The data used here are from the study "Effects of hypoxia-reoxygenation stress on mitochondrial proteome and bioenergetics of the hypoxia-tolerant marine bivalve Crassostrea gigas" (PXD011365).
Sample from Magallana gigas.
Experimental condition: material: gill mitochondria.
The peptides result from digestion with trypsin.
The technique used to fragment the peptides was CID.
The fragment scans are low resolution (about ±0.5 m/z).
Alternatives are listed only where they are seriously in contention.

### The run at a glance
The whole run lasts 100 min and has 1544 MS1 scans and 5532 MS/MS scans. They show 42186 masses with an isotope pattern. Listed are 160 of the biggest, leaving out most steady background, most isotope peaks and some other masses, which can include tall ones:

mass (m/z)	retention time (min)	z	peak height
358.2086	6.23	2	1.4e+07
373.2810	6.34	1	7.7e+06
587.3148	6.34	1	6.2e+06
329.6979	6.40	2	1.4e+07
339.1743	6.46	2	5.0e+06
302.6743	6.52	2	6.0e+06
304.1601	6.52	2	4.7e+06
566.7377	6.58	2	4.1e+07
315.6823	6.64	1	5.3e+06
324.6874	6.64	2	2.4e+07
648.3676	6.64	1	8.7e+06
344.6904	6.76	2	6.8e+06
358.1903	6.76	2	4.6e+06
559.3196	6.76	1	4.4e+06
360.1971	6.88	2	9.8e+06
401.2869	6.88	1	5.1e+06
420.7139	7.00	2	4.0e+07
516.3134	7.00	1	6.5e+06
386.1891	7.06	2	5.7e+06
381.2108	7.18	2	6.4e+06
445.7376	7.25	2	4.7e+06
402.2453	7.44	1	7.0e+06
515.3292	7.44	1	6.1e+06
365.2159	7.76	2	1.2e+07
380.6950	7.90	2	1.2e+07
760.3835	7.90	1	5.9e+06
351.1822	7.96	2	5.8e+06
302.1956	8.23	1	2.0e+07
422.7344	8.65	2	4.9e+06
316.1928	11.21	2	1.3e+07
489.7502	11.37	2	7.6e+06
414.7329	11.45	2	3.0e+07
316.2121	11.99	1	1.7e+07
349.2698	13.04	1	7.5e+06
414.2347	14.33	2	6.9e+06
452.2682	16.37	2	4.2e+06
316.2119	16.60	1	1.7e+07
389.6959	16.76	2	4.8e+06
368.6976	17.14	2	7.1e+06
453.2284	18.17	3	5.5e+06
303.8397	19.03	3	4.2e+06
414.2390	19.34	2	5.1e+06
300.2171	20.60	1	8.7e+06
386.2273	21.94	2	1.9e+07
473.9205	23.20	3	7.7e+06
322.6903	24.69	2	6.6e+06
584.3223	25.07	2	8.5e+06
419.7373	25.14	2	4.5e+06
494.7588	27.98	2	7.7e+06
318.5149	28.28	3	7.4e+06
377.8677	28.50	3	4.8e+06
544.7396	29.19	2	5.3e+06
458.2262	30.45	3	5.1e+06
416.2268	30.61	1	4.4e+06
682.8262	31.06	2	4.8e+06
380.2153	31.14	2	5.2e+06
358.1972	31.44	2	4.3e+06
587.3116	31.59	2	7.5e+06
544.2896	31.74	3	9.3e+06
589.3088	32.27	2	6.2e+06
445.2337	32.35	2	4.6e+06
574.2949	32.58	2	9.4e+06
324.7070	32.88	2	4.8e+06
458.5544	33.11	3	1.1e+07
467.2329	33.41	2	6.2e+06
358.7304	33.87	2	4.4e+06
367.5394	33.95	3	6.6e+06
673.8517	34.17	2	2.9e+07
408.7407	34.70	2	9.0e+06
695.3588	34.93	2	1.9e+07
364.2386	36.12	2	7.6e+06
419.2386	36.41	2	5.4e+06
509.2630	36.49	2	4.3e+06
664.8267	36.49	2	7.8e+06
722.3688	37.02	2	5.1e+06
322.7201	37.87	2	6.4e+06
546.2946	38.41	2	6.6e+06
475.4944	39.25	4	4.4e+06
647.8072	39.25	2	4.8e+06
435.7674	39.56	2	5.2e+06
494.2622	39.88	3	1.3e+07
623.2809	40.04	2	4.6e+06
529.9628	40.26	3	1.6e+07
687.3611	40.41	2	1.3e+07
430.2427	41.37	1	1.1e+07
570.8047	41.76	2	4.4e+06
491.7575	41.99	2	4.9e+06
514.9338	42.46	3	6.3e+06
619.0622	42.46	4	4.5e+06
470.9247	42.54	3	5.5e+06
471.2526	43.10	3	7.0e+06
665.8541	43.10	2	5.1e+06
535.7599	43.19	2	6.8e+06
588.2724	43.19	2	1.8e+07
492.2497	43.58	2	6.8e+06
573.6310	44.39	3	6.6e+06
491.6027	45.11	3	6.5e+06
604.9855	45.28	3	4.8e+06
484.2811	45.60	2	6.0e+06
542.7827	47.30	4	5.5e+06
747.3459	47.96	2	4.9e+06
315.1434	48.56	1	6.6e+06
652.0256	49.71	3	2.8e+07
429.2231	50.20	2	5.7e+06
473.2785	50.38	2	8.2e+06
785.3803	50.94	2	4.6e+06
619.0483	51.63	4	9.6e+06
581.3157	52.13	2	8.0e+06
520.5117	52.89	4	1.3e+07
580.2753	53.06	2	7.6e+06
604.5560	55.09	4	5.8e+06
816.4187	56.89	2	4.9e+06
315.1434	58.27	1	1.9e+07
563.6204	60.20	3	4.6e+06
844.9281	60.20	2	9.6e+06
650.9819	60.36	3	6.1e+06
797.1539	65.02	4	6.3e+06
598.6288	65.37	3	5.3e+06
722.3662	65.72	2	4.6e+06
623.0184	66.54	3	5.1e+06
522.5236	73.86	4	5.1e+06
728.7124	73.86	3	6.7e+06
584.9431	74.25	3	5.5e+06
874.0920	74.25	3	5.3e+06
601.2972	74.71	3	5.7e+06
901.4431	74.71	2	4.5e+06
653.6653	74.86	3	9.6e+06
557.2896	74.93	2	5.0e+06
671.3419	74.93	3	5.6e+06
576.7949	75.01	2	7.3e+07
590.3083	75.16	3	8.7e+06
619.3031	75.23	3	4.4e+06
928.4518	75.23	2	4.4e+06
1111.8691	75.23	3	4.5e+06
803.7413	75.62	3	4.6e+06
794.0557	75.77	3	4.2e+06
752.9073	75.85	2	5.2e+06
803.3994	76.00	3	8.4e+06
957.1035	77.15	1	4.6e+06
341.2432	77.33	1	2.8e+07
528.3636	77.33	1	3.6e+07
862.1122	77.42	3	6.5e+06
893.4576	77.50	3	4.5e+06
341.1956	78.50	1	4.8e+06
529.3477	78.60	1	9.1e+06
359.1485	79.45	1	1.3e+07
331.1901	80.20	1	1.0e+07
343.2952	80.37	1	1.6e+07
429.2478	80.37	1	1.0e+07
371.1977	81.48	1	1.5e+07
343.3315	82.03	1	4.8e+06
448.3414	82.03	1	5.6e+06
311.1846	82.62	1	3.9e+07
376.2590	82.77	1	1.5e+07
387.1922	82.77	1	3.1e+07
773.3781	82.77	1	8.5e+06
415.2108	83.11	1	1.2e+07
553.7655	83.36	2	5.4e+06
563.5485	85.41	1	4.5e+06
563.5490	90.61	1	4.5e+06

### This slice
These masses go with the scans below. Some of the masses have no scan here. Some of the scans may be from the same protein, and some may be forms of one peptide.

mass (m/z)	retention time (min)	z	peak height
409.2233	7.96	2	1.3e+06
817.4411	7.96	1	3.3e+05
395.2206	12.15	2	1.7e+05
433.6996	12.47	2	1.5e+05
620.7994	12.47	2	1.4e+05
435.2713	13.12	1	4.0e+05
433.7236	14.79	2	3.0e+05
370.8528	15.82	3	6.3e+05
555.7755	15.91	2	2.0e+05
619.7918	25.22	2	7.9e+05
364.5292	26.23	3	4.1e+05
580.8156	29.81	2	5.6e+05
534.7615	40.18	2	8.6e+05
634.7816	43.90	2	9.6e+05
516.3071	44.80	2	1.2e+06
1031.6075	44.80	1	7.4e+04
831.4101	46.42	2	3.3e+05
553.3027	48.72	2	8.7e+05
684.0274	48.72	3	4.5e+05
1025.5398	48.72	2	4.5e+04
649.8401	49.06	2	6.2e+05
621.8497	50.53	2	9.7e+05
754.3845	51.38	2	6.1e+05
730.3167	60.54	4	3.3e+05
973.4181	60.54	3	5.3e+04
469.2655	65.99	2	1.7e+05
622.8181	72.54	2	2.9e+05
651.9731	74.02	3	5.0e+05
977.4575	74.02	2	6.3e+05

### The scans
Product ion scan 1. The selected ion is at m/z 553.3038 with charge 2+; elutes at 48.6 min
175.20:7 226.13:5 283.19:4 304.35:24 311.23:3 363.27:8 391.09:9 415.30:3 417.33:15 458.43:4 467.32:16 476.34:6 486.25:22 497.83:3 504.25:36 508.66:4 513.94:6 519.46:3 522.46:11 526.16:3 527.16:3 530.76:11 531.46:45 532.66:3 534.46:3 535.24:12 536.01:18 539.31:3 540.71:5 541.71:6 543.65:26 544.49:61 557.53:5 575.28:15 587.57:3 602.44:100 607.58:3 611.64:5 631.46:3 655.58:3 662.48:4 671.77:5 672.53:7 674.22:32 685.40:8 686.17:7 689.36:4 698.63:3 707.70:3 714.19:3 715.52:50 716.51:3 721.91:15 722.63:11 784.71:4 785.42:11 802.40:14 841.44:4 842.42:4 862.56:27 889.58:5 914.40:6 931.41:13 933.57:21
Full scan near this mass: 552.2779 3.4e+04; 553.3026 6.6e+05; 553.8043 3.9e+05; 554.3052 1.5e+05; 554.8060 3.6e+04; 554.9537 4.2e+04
Peptide candidates:
1. ATAFLANIER: 99%
Marked peaks:
175.20	y1
226.13	b3-18
304.35	y2
363.27	a4
391.09	b4
417.33	y3
467.32	y8^2
486.25	b5-18
504.25	b5
531.46	y4
544.49	prec-18^2
575.28	b6
602.44	y5
672.53	b7-17
689.36	b7
715.52	y6
716.51	y6 isotope
785.42	b8-17
802.40	b8
862.56	y7
931.41	b9
933.57	y8

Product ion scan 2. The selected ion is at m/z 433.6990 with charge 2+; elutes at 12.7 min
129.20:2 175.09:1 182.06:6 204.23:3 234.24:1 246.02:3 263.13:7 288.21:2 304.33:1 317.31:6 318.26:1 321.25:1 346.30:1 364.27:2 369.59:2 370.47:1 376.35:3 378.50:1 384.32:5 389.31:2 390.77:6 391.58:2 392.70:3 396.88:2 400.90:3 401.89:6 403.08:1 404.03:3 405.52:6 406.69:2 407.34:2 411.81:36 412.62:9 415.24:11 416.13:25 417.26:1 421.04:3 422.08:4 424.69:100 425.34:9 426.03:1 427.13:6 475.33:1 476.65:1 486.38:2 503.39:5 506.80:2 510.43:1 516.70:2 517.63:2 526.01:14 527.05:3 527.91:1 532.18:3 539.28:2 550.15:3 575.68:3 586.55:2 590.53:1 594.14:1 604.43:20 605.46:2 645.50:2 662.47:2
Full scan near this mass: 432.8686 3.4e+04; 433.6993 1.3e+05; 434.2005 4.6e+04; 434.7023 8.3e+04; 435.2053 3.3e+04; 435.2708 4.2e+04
Peptide candidates:
1. DM(+15.99)TADIGK: 99%
Marked peaks:
204.23	y2
263.13	b2
317.31	y3
364.27	b3
376.35	y7^2
415.24	y4-17
424.69	prec-18^2
503.39	y5
532.18	b5-18
604.43	y6
605.46	y6 isotope

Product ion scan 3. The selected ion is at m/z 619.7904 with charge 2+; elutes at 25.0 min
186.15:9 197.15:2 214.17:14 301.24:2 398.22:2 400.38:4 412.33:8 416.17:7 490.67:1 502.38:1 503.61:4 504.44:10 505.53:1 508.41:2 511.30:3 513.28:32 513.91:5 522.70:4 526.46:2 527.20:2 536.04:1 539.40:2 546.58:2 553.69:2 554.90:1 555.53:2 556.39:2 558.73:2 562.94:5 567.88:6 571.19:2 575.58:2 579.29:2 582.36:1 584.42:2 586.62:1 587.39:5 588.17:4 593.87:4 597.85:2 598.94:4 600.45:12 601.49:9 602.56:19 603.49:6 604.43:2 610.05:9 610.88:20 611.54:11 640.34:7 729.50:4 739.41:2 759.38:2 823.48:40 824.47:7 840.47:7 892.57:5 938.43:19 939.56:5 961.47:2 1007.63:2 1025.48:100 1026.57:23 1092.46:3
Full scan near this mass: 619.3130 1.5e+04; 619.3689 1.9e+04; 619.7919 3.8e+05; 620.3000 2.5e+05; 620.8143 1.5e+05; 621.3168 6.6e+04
Peptide candidates:
1. NVSDPAM(+15.99)M(+15.99)TLK: 99%
Marked peaks:
186.15	a2
197.15	b2-17
214.17	b2
301.24	b3
412.33	y7^2
416.17	b4
504.44	y9-18^2
513.28	b5
562.94	y10^2
610.88	prec-18^2
823.48	y7
824.47	y7 isotope
938.43	y8
939.56	y8 isotope
1025.48	y9
1026.57	y9 isotope
1092.46	b10

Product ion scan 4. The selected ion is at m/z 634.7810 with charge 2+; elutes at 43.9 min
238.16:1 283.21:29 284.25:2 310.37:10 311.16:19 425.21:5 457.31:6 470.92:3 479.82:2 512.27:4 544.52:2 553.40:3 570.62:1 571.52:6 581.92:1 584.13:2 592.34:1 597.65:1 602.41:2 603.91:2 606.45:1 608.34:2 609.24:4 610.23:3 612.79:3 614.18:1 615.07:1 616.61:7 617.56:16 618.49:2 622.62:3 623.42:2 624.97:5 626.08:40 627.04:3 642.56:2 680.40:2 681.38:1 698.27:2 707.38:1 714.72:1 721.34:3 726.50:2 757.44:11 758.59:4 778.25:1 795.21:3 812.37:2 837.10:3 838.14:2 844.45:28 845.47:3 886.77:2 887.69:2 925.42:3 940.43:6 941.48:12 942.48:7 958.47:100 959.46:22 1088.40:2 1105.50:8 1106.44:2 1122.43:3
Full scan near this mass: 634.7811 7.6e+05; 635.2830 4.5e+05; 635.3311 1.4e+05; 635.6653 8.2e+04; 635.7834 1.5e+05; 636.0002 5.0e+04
Peptide candidates:
1. YFNSDANFYK: 99%
Marked peaks:
283.21	a2
310.37	y2
311.16	b2
425.21	b3
457.31	y3
479.82	y8^2
512.27	b4
609.24	b5-18
626.08	prec-18^2
757.44	y6
758.59	y6 isotope
812.37	b7
844.45	y7
845.47	y7 isotope
940.43	y8-18
941.48	b8-18 or y8-17
958.47	y8
959.46	b8
1122.43	b9

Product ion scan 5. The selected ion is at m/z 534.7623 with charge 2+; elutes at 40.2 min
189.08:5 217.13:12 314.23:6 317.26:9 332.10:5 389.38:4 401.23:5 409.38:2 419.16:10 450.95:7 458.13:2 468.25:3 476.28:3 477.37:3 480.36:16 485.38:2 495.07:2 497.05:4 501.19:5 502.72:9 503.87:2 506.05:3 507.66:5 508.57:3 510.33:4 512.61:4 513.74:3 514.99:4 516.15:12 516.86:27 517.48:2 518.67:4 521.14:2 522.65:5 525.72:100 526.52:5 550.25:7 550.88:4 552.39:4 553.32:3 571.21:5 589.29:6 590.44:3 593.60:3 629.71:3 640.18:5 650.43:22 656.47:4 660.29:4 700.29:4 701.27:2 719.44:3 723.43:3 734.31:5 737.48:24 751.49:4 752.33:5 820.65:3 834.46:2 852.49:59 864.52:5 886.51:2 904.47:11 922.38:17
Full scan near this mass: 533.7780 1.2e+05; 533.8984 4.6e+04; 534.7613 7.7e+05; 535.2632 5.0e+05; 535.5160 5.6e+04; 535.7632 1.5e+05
Peptide candidates:
1. DTDSGIYGIK: 99%
Marked peaks:
189.08	a2
217.13	b2
314.23	b3-18
317.26	y3
332.10	b3
401.23	b4-18
419.16	b4
458.13	b5-18
476.28	b5
480.36	y4
525.72	prec-18^2
571.21	b6-18
589.29	b6
590.44	b6 isotope
650.43	y6
719.44	y7-18
734.31	b7-18
737.48	y7
752.33	b7
834.46	y8-18
852.49	y8
904.47	b9-18
922.38	b9

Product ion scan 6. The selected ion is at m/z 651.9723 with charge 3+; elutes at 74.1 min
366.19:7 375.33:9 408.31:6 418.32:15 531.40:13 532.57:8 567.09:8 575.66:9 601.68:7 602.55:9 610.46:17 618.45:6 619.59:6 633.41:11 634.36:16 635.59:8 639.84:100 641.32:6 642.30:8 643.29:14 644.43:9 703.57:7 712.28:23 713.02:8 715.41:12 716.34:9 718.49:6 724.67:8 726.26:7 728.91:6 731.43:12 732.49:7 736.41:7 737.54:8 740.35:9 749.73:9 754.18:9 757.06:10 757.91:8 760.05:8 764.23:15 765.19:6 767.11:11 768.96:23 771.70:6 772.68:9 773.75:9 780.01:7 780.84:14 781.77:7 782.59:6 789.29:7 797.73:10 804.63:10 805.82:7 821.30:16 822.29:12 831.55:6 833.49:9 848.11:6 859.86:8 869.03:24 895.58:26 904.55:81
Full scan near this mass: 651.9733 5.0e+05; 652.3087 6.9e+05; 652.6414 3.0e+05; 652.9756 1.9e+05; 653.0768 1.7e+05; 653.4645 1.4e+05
Peptide candidates:
1. EADM(+15.99)SLNFEEQILEAAK: 90%
Marked peaks:
418.32	y4
531.40	y5
712.28	b12^2
768.96	b13^2
833.49	b14^2
895.58	b16-18^2
904.55	b16^2

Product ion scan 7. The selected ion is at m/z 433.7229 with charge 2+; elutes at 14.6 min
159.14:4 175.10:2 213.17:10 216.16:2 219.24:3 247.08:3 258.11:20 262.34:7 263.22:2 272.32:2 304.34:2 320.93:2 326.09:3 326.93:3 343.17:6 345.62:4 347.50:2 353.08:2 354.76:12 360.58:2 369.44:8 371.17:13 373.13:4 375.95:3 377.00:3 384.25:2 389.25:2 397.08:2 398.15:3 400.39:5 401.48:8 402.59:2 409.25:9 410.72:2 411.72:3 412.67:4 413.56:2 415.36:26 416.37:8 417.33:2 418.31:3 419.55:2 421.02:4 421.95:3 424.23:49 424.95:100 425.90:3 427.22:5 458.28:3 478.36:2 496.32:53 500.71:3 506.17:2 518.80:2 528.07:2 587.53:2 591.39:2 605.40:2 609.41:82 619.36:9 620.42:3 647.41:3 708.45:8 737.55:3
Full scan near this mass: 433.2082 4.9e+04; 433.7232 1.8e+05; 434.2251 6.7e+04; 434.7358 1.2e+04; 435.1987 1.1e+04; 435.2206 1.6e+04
Peptide candidates:
1. TGVLSM(+15.99)SR: 99%
Marked peaks:
159.14	b2
175.10	y1
258.11	b3
262.34	y2
354.76	y6^2
371.17	b4
409.25	y3
424.95	prec-18^2
458.28	b5
478.36	y4-18
496.32	y4
605.40	b6
609.41	y5
708.45	y6

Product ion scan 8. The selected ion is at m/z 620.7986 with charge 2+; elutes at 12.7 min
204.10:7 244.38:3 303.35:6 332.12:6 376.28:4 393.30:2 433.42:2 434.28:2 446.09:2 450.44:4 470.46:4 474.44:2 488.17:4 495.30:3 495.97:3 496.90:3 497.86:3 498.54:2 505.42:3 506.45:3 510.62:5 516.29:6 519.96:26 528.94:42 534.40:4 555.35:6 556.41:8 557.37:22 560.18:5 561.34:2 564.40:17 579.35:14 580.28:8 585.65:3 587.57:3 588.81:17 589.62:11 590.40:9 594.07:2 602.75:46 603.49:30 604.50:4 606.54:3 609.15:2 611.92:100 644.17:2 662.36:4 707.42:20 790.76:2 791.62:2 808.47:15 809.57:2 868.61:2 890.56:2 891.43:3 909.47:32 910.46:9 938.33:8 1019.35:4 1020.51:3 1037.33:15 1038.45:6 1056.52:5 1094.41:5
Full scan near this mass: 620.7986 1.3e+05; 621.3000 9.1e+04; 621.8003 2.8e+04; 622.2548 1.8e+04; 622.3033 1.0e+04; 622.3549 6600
Peptide candidates:
1. IAM(+15.99)TTQEM(+15.99)VGK: 99%
Marked peaks:
204.10	y2
303.35	y3
332.12	b3
450.44	y4
516.29	b5-18
519.96	y9-18^2
528.94	y9^2
534.40	b5
564.40	y10^2
579.35	y5
611.92	prec-18^2
662.36	b6
707.42	y6
808.47	y7
809.57	y7 isotope
891.43	y8-18
909.47	y8
910.46	y8 isotope
938.33	b8
1019.35	b9-18
1037.33	b9
1056.52	y9
1094.41	b10

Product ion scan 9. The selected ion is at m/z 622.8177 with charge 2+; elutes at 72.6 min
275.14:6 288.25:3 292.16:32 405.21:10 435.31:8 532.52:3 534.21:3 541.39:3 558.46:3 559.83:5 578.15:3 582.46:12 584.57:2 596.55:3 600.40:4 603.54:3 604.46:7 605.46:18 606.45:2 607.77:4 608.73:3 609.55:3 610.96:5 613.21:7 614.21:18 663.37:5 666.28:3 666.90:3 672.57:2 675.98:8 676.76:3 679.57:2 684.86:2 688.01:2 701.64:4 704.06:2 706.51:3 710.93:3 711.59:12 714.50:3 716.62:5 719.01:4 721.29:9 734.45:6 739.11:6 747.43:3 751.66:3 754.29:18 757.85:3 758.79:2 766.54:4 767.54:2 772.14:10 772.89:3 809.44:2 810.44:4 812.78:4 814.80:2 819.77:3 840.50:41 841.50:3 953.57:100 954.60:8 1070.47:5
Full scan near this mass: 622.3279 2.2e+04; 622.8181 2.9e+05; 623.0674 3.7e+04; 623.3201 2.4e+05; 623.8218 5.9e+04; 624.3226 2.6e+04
Peptide candidates:
1. YQIEEFFLR: 99%
Marked peaks:
275.14	b2-17
288.25	y2
292.16	b2
405.21	b3
435.31	y3
534.21	b4
582.46	y4
614.21	prec-18^2
663.37	b5
711.59	y5
810.44	b6
840.50	y6
841.50	y6 isotope
953.57	y7
954.60	y7 isotope
1070.47	b8

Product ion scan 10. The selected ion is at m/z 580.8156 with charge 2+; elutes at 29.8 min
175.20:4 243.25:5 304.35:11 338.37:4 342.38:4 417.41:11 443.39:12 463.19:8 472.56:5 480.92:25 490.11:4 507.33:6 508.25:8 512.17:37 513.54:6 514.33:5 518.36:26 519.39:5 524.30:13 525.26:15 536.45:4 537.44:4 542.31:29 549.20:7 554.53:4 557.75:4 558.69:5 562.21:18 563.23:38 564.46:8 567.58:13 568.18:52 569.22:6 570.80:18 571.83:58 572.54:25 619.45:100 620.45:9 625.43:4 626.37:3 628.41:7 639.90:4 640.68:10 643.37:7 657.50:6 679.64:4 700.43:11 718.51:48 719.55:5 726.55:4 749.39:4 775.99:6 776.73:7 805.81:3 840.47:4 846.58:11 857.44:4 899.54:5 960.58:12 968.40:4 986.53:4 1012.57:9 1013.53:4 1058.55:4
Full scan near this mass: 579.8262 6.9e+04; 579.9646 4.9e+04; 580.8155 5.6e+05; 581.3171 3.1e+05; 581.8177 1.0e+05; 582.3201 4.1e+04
Peptide candidates:
1. LSNQVTTLER: 99%
Marked peaks:
175.20	y1
304.35	y2
417.41	y3
443.39	b4
480.92	y8^2
518.36	y4
519.39	y4 isotope
524.30	b5-18 or y9^2
542.31	b5
571.83	prec-18^2
619.45	y5
620.45	y5 isotope
625.43	b6-18
643.37	b6
700.43	y6-18
718.51	y6
719.55	y6 isotope
726.55	b7-18
840.47	b8-17
846.58	y7
857.44	b8
960.58	y8
986.53	b9

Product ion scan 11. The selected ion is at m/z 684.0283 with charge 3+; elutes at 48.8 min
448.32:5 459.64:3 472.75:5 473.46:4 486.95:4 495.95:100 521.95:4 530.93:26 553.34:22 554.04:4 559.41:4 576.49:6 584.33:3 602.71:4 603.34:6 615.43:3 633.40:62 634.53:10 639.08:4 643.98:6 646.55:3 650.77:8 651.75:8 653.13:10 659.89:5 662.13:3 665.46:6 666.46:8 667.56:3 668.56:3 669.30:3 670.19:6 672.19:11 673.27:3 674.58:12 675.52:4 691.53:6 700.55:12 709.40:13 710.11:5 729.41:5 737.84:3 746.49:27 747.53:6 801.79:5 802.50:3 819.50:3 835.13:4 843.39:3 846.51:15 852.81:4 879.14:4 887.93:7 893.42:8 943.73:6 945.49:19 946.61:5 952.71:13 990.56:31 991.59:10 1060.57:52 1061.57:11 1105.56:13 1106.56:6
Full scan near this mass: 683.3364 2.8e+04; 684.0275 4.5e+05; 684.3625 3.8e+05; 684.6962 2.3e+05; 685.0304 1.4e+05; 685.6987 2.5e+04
Peptide candidates:
1. LKTESSTVVDPFIGQTAEK: 99%
Marked peaks:
448.32	y4
495.95	y9^2
530.93	b10^2
553.34	y10^2
559.41	b5
633.40	y6
634.53	y6 isotope
653.13	b12^2
700.55	b13-18^2
709.40	b13^2
746.49	y7 or y14^2
846.51	b8
893.42	y8
945.49	b9
946.61	b9 isotope
952.71	b18^2
990.56	y9
991.59	y9 isotope
1060.57	b10
1061.57	b10 isotope
1105.56	y10
1106.56	y10 isotope

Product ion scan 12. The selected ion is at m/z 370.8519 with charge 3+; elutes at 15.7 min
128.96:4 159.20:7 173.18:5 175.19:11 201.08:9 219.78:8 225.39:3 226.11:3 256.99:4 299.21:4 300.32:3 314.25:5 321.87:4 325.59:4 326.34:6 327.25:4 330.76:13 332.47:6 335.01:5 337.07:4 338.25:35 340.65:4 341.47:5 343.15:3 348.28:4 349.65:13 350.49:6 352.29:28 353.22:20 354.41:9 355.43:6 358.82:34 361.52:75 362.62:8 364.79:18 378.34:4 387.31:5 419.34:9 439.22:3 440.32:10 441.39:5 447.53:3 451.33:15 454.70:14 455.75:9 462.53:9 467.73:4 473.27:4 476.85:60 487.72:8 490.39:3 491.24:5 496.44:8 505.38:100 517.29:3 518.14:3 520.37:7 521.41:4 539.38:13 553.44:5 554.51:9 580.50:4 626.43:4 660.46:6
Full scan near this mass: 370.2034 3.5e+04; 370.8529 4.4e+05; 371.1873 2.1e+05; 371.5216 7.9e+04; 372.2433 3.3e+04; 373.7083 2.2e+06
Peptide candidates:
1. TGDKEELYR: 99%
Marked peaks:
159.20	b2
175.19	y1
330.76	b6^2
338.25	y2
419.34	y6^2
451.33	y3
476.85	y7^2
496.44	y8-18^2
505.38	y8^2
580.50	y4
660.46	b6

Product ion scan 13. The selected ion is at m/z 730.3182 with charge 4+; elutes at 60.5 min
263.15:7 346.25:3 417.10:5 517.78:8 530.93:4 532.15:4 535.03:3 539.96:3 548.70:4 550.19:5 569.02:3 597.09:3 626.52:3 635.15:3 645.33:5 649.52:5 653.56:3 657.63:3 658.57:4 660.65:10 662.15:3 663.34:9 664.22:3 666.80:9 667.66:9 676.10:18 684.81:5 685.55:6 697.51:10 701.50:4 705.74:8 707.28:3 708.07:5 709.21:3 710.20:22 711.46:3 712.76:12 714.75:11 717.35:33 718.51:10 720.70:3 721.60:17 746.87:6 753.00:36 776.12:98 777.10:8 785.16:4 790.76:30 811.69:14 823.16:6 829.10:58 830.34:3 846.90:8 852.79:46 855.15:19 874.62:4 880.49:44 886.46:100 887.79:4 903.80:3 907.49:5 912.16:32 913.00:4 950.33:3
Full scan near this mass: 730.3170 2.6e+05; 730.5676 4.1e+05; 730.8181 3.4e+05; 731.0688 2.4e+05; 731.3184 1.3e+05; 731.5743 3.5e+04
Peptide candidates:
1. DM(+15.99)TADIGKTFNSAPSDDFYYYSEKH: 99%
Marked peaks:
263.15	b2
417.10	b4-18
532.15	b5-18
550.19	b5
663.34	y5 or b6
676.10	b13-18^2
684.81	b13^2
753.00	y19^3
776.12	y12^2
790.76	y20^3
811.69	y13^2
829.10	y21^3
852.79	y22^3
855.15	y14^2
886.46	y23^3
912.16	y15^2

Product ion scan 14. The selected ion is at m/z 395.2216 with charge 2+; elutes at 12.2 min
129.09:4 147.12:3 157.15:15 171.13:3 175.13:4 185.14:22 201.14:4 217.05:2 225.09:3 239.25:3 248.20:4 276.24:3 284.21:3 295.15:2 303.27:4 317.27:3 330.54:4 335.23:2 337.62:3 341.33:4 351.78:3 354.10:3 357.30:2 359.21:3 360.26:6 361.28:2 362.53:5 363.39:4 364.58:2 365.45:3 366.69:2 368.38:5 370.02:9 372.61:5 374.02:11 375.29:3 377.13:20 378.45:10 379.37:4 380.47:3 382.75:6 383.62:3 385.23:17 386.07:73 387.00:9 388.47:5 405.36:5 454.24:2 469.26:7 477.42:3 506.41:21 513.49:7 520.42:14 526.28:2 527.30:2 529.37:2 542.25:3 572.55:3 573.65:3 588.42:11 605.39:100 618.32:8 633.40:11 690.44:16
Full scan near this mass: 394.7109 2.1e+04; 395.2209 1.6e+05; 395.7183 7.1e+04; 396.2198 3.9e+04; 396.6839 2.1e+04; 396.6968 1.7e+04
Peptide candidates:
1. ALVEETK: 65%
2. LAVEETK: 35%
Marked peaks (first sequence):
147.12	y1
157.15	a2
185.14	b2
248.20	y2
284.21	b3
377.13	y3
385.23	a4
386.07	prec-18^2
506.41	y4
542.25	b5
588.42	y5-17
605.39	y5

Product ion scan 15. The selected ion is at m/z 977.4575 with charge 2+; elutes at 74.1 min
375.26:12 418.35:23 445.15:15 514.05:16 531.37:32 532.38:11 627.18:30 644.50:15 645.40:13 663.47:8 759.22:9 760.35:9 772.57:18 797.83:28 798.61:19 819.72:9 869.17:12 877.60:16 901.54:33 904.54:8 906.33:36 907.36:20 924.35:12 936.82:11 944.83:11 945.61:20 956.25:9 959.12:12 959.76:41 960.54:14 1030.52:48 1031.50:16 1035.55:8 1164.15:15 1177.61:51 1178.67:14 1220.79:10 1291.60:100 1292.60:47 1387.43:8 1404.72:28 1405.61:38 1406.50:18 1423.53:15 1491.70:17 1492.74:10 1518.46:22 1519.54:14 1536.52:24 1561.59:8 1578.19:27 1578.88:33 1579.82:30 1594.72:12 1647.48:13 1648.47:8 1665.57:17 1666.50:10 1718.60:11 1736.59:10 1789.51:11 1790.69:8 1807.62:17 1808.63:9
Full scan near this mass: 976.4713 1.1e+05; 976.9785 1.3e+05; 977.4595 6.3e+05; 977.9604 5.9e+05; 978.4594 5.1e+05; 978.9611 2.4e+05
Peptide candidates:
1. EADM(+15.99)SLNFEEQILEAAK: 99%
Marked peaks:
418.35	y4
445.15	b4-18
531.37	y5
532.38	y5 isotope
644.50	y6
663.47	b6
759.22	b7-18
772.57	y7
877.60	y15^2
901.54	y8
906.33	b8-18
924.35	b8
1030.52	y9
1031.50	y9 isotope
1177.61	y10
1178.67	y10 isotope
1291.60	y11
1292.60	y11 isotope
1404.72	y12
1405.61	b12-18
1406.50	b12-18 isotope
1423.53	b12
1491.70	y13
1492.74	y13 isotope
1536.52	b13
1665.57	b14
1666.50	b14 isotope
1718.60	b15-18
1807.62	b16
1808.63	b16 isotope

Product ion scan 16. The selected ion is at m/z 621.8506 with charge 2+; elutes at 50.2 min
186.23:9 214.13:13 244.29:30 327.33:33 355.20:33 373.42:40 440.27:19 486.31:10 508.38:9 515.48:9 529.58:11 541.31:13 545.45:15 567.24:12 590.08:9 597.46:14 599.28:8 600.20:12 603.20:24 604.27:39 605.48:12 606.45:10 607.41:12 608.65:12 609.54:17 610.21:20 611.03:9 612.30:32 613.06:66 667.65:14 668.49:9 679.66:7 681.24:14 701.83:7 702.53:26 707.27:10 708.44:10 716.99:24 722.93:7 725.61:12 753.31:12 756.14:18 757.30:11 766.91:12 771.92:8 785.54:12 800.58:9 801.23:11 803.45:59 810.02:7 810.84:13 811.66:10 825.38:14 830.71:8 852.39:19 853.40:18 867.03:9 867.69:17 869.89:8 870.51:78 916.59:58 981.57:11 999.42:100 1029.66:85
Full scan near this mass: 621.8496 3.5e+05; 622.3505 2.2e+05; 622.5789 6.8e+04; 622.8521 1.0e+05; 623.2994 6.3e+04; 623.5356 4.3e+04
Peptide candidates:
1. NVLLTSELEPK: 99%
Marked peaks:
186.23	a2
214.13	b2
244.29	y2
327.33	b3
373.42	y3
440.27	b4
486.31	y4
515.48	y9^2
541.31	b5
613.06	prec-18^2
702.53	y6
803.45	y7
870.51	b8
916.59	y8
981.57	b9-18
999.42	b9
1029.66	y9

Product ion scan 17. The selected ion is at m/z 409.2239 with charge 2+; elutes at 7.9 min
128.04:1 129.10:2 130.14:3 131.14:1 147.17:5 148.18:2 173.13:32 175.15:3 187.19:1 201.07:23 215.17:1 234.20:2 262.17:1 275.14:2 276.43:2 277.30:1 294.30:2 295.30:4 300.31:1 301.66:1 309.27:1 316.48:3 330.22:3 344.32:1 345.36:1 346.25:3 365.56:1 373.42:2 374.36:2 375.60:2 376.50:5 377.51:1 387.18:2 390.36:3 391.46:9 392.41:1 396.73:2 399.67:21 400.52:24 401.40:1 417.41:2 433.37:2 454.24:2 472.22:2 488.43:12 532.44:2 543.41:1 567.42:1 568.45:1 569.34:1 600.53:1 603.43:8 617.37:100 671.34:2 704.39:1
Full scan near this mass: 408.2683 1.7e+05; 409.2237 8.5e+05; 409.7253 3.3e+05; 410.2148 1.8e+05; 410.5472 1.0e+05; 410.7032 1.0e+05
Peptide candidates:
1. SIEAAAQK: 99%
Marked peaks:
130.14	y1-17
147.17	y1
173.13	a2
201.07	b2
330.22	b3
346.25	y3
400.52	prec-18^2
417.41	y4
472.22	b5
488.43	y5
617.37	y6
671.34	b7

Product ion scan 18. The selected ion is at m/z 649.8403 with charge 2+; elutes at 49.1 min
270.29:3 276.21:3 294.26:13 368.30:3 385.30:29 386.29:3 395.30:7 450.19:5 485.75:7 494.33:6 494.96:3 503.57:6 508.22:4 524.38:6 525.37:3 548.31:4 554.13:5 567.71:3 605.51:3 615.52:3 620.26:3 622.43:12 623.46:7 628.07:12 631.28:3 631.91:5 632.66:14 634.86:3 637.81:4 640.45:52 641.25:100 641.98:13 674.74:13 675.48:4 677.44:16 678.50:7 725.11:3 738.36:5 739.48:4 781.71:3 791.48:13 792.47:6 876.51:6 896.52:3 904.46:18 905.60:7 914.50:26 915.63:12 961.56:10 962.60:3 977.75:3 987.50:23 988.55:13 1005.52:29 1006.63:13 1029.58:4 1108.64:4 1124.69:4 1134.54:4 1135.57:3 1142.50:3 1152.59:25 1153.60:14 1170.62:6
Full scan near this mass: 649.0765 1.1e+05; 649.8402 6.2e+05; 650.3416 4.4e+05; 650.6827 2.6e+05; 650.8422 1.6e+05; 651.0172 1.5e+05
Peptide candidates:
1. RLDYENLTFK: 99%
Marked peaks:
270.29	b2
276.21	y2-18
294.26	y2
368.30	b3-17
385.30	b3
386.29	b3 isotope
395.30	y3
548.31	b4
622.43	y5
623.46	y5 isotope
641.25	prec-18^2
677.44	b5
678.50	b5 isotope
791.48	b6
792.47	b6 isotope
876.51	a7
896.52	y7-18
904.46	b7
905.60	b7 isotope
914.50	y7
915.63	y7 isotope
987.50	b8-18
1005.52	b8
1006.63	b8 isotope
1029.58	y8
1134.54	b9-18
1152.59	b9
1153.60	b9 isotope

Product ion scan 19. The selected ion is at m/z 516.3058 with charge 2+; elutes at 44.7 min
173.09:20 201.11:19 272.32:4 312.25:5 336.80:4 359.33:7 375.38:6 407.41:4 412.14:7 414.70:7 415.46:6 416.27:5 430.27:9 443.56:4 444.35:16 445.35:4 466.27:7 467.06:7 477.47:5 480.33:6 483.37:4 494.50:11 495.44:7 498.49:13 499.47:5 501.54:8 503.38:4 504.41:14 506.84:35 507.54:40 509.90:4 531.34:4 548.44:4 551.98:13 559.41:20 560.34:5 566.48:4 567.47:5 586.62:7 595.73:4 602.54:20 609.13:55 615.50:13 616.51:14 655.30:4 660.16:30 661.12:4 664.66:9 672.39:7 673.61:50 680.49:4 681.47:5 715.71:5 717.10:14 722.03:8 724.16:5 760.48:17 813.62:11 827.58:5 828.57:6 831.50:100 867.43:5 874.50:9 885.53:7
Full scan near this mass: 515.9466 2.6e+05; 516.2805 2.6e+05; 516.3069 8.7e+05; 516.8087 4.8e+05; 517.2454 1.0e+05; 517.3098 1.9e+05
Peptide candidates:
1. SIASATAALVK: 99%
Marked peaks:
173.09	a2
201.11	b2
272.32	b3
430.27	b5 or y4
501.54	y5
503.38	a6
507.54	prec-18^2
531.34	b6
602.54	y6 or b7
673.61	y7
760.48	y8
813.62	y9-18
831.50	y9
885.53	b10

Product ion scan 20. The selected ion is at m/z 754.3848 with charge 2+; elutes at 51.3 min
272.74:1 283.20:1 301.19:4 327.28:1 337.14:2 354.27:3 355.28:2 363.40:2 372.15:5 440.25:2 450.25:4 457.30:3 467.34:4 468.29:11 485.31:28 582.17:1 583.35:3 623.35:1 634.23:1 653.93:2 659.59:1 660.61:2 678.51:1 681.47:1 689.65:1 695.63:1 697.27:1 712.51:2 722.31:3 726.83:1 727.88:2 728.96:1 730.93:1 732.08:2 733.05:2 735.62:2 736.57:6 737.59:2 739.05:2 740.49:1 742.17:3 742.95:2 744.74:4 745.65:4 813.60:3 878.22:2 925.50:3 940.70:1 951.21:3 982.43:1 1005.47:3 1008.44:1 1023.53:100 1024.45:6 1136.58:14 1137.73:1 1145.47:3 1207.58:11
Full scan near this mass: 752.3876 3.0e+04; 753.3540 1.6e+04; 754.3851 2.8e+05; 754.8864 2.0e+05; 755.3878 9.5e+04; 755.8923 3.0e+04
Peptide candidates:
1. SNVALPLTEGYTDK: 99%
Marked peaks:
301.19	b3
354.27	b4-18
372.15	b4
457.30	a5
467.34	b5-18
468.29	b5-17
485.31	b5
583.35	y5
653.93	y12^2
712.51	y6
925.50	b9
1005.47	y9-18
1023.53	y9
1024.45	y9 isotope
1136.58	y10
1137.73	y10 isotope
1145.47	b11
1207.58	y11

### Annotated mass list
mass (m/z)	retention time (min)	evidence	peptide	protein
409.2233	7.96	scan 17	SIEAAAQK	Talin-1 (A0A8W8NQ89)
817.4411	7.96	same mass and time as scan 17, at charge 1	SIEAAAQK	Talin-1 (A0A8W8NQ89)
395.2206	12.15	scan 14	ALVEETK (uncertain)	Talin-1 (A0A8W8NQ89), if the peptide is right
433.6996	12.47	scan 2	DM(+15.99)TADIGK	Receptor protein-tyrosine kinase (A0A8W8I4V4)
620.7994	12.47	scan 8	IAM(+15.99)TTQEM(+15.99)VGK	Talin-1 (A0A8W8NQ89)
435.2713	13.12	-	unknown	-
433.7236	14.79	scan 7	TGVLSM(+15.99)SR	Cadherin-23 (K1PXB6)
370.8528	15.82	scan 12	TGDKEELYR	Receptor protein-tyrosine kinase (A0A8W8I4V4)
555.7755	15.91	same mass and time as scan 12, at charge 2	TGDKEELYR	Receptor protein-tyrosine kinase (A0A8W8I4V4)
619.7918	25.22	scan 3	NVSDPAM(+15.99)M(+15.99)TLK	Talin-1 (A0A8W8NQ89)
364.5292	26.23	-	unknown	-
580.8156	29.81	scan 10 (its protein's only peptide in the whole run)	LSNQVTTLER	Collagen alpha-1(XXI) chain (A0A8W8K6X9) (rests on one peptide)
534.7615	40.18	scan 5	DTDSGIYGIK	Receptor protein-tyrosine kinase (A0A8W8I4V4)
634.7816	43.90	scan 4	YFNSDANFYK	Receptor protein-tyrosine kinase (A0A8W8I4V4)
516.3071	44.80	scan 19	SIASATAALVK	Talin-1 (A0A8W8NQ89)
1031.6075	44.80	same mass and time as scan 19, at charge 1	SIASATAALVK	Talin-1 (A0A8W8NQ89)
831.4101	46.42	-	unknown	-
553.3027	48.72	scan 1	ATAFLANIER	Receptor protein-tyrosine kinase (A0A8W8I4V4)
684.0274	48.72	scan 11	LKTESSTVVDPFIGQTAEK	Receptor protein-tyrosine kinase (A0A8W8I4V4)
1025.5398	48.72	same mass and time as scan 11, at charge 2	LKTESSTVVDPFIGQTAEK	Receptor protein-tyrosine kinase (A0A8W8I4V4)
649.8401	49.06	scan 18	RLDYENLTFK	Cadherin-23 (K1PXB6)
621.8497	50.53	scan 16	NVLLTSELEPK	Receptor protein-tyrosine kinase (A0A8W8I4V4)
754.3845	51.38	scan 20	SNVALPLTEGYTDK	Receptor protein-tyrosine kinase (A0A8W8I4V4)
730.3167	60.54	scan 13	DM(+15.99)TADIGKTFNSAPSDDFYYYSEKH	Receptor protein-tyrosine kinase (A0A8W8I4V4)
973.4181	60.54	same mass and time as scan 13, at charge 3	DM(+15.99)TADIGKTFNSAPSDDFYYYSEKH	Receptor protein-tyrosine kinase (A0A8W8I4V4)
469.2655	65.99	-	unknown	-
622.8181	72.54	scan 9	YQIEEFFLR	Receptor protein-tyrosine kinase (A0A8W8I4V4)
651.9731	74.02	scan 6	EADM(+15.99)SLNFEEQILEAAK	Talin-1 (A0A8W8NQ89)
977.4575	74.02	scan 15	EADM(+15.99)SLNFEEQILEAAK	Talin-1 (A0A8W8NQ89)

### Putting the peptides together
- Scans 1, 2, 4, 5, 9, 11, 12, 13, 16 and 20: 10 peptides of Receptor protein-tyrosine kinase (A0A8W8I4V4, Magallana gigas). These scans cover residues 153-171, 302-320, 374-382, 506-515, 639-648, 670-683, 952-962 and 1079-1103 of its 1103 residues.
- Scans 3, 6, 8, 15, 17 and 19: 5 peptides of Talin-1 (A0A8W8NQ89, Magallana gigas). These scans cover residues 1850-1860, 2091-2101, 2300-2307 and 2319-2346 of its 2537 residues. Scan 14 may belong here too.
- Scans 7 and 18: 2 peptides of Cadherin-23 (CGI_10025805, K1PXB6, Magallana gigas). These scans cover residues 716-723 and 1057-1066 of its 1872 residues.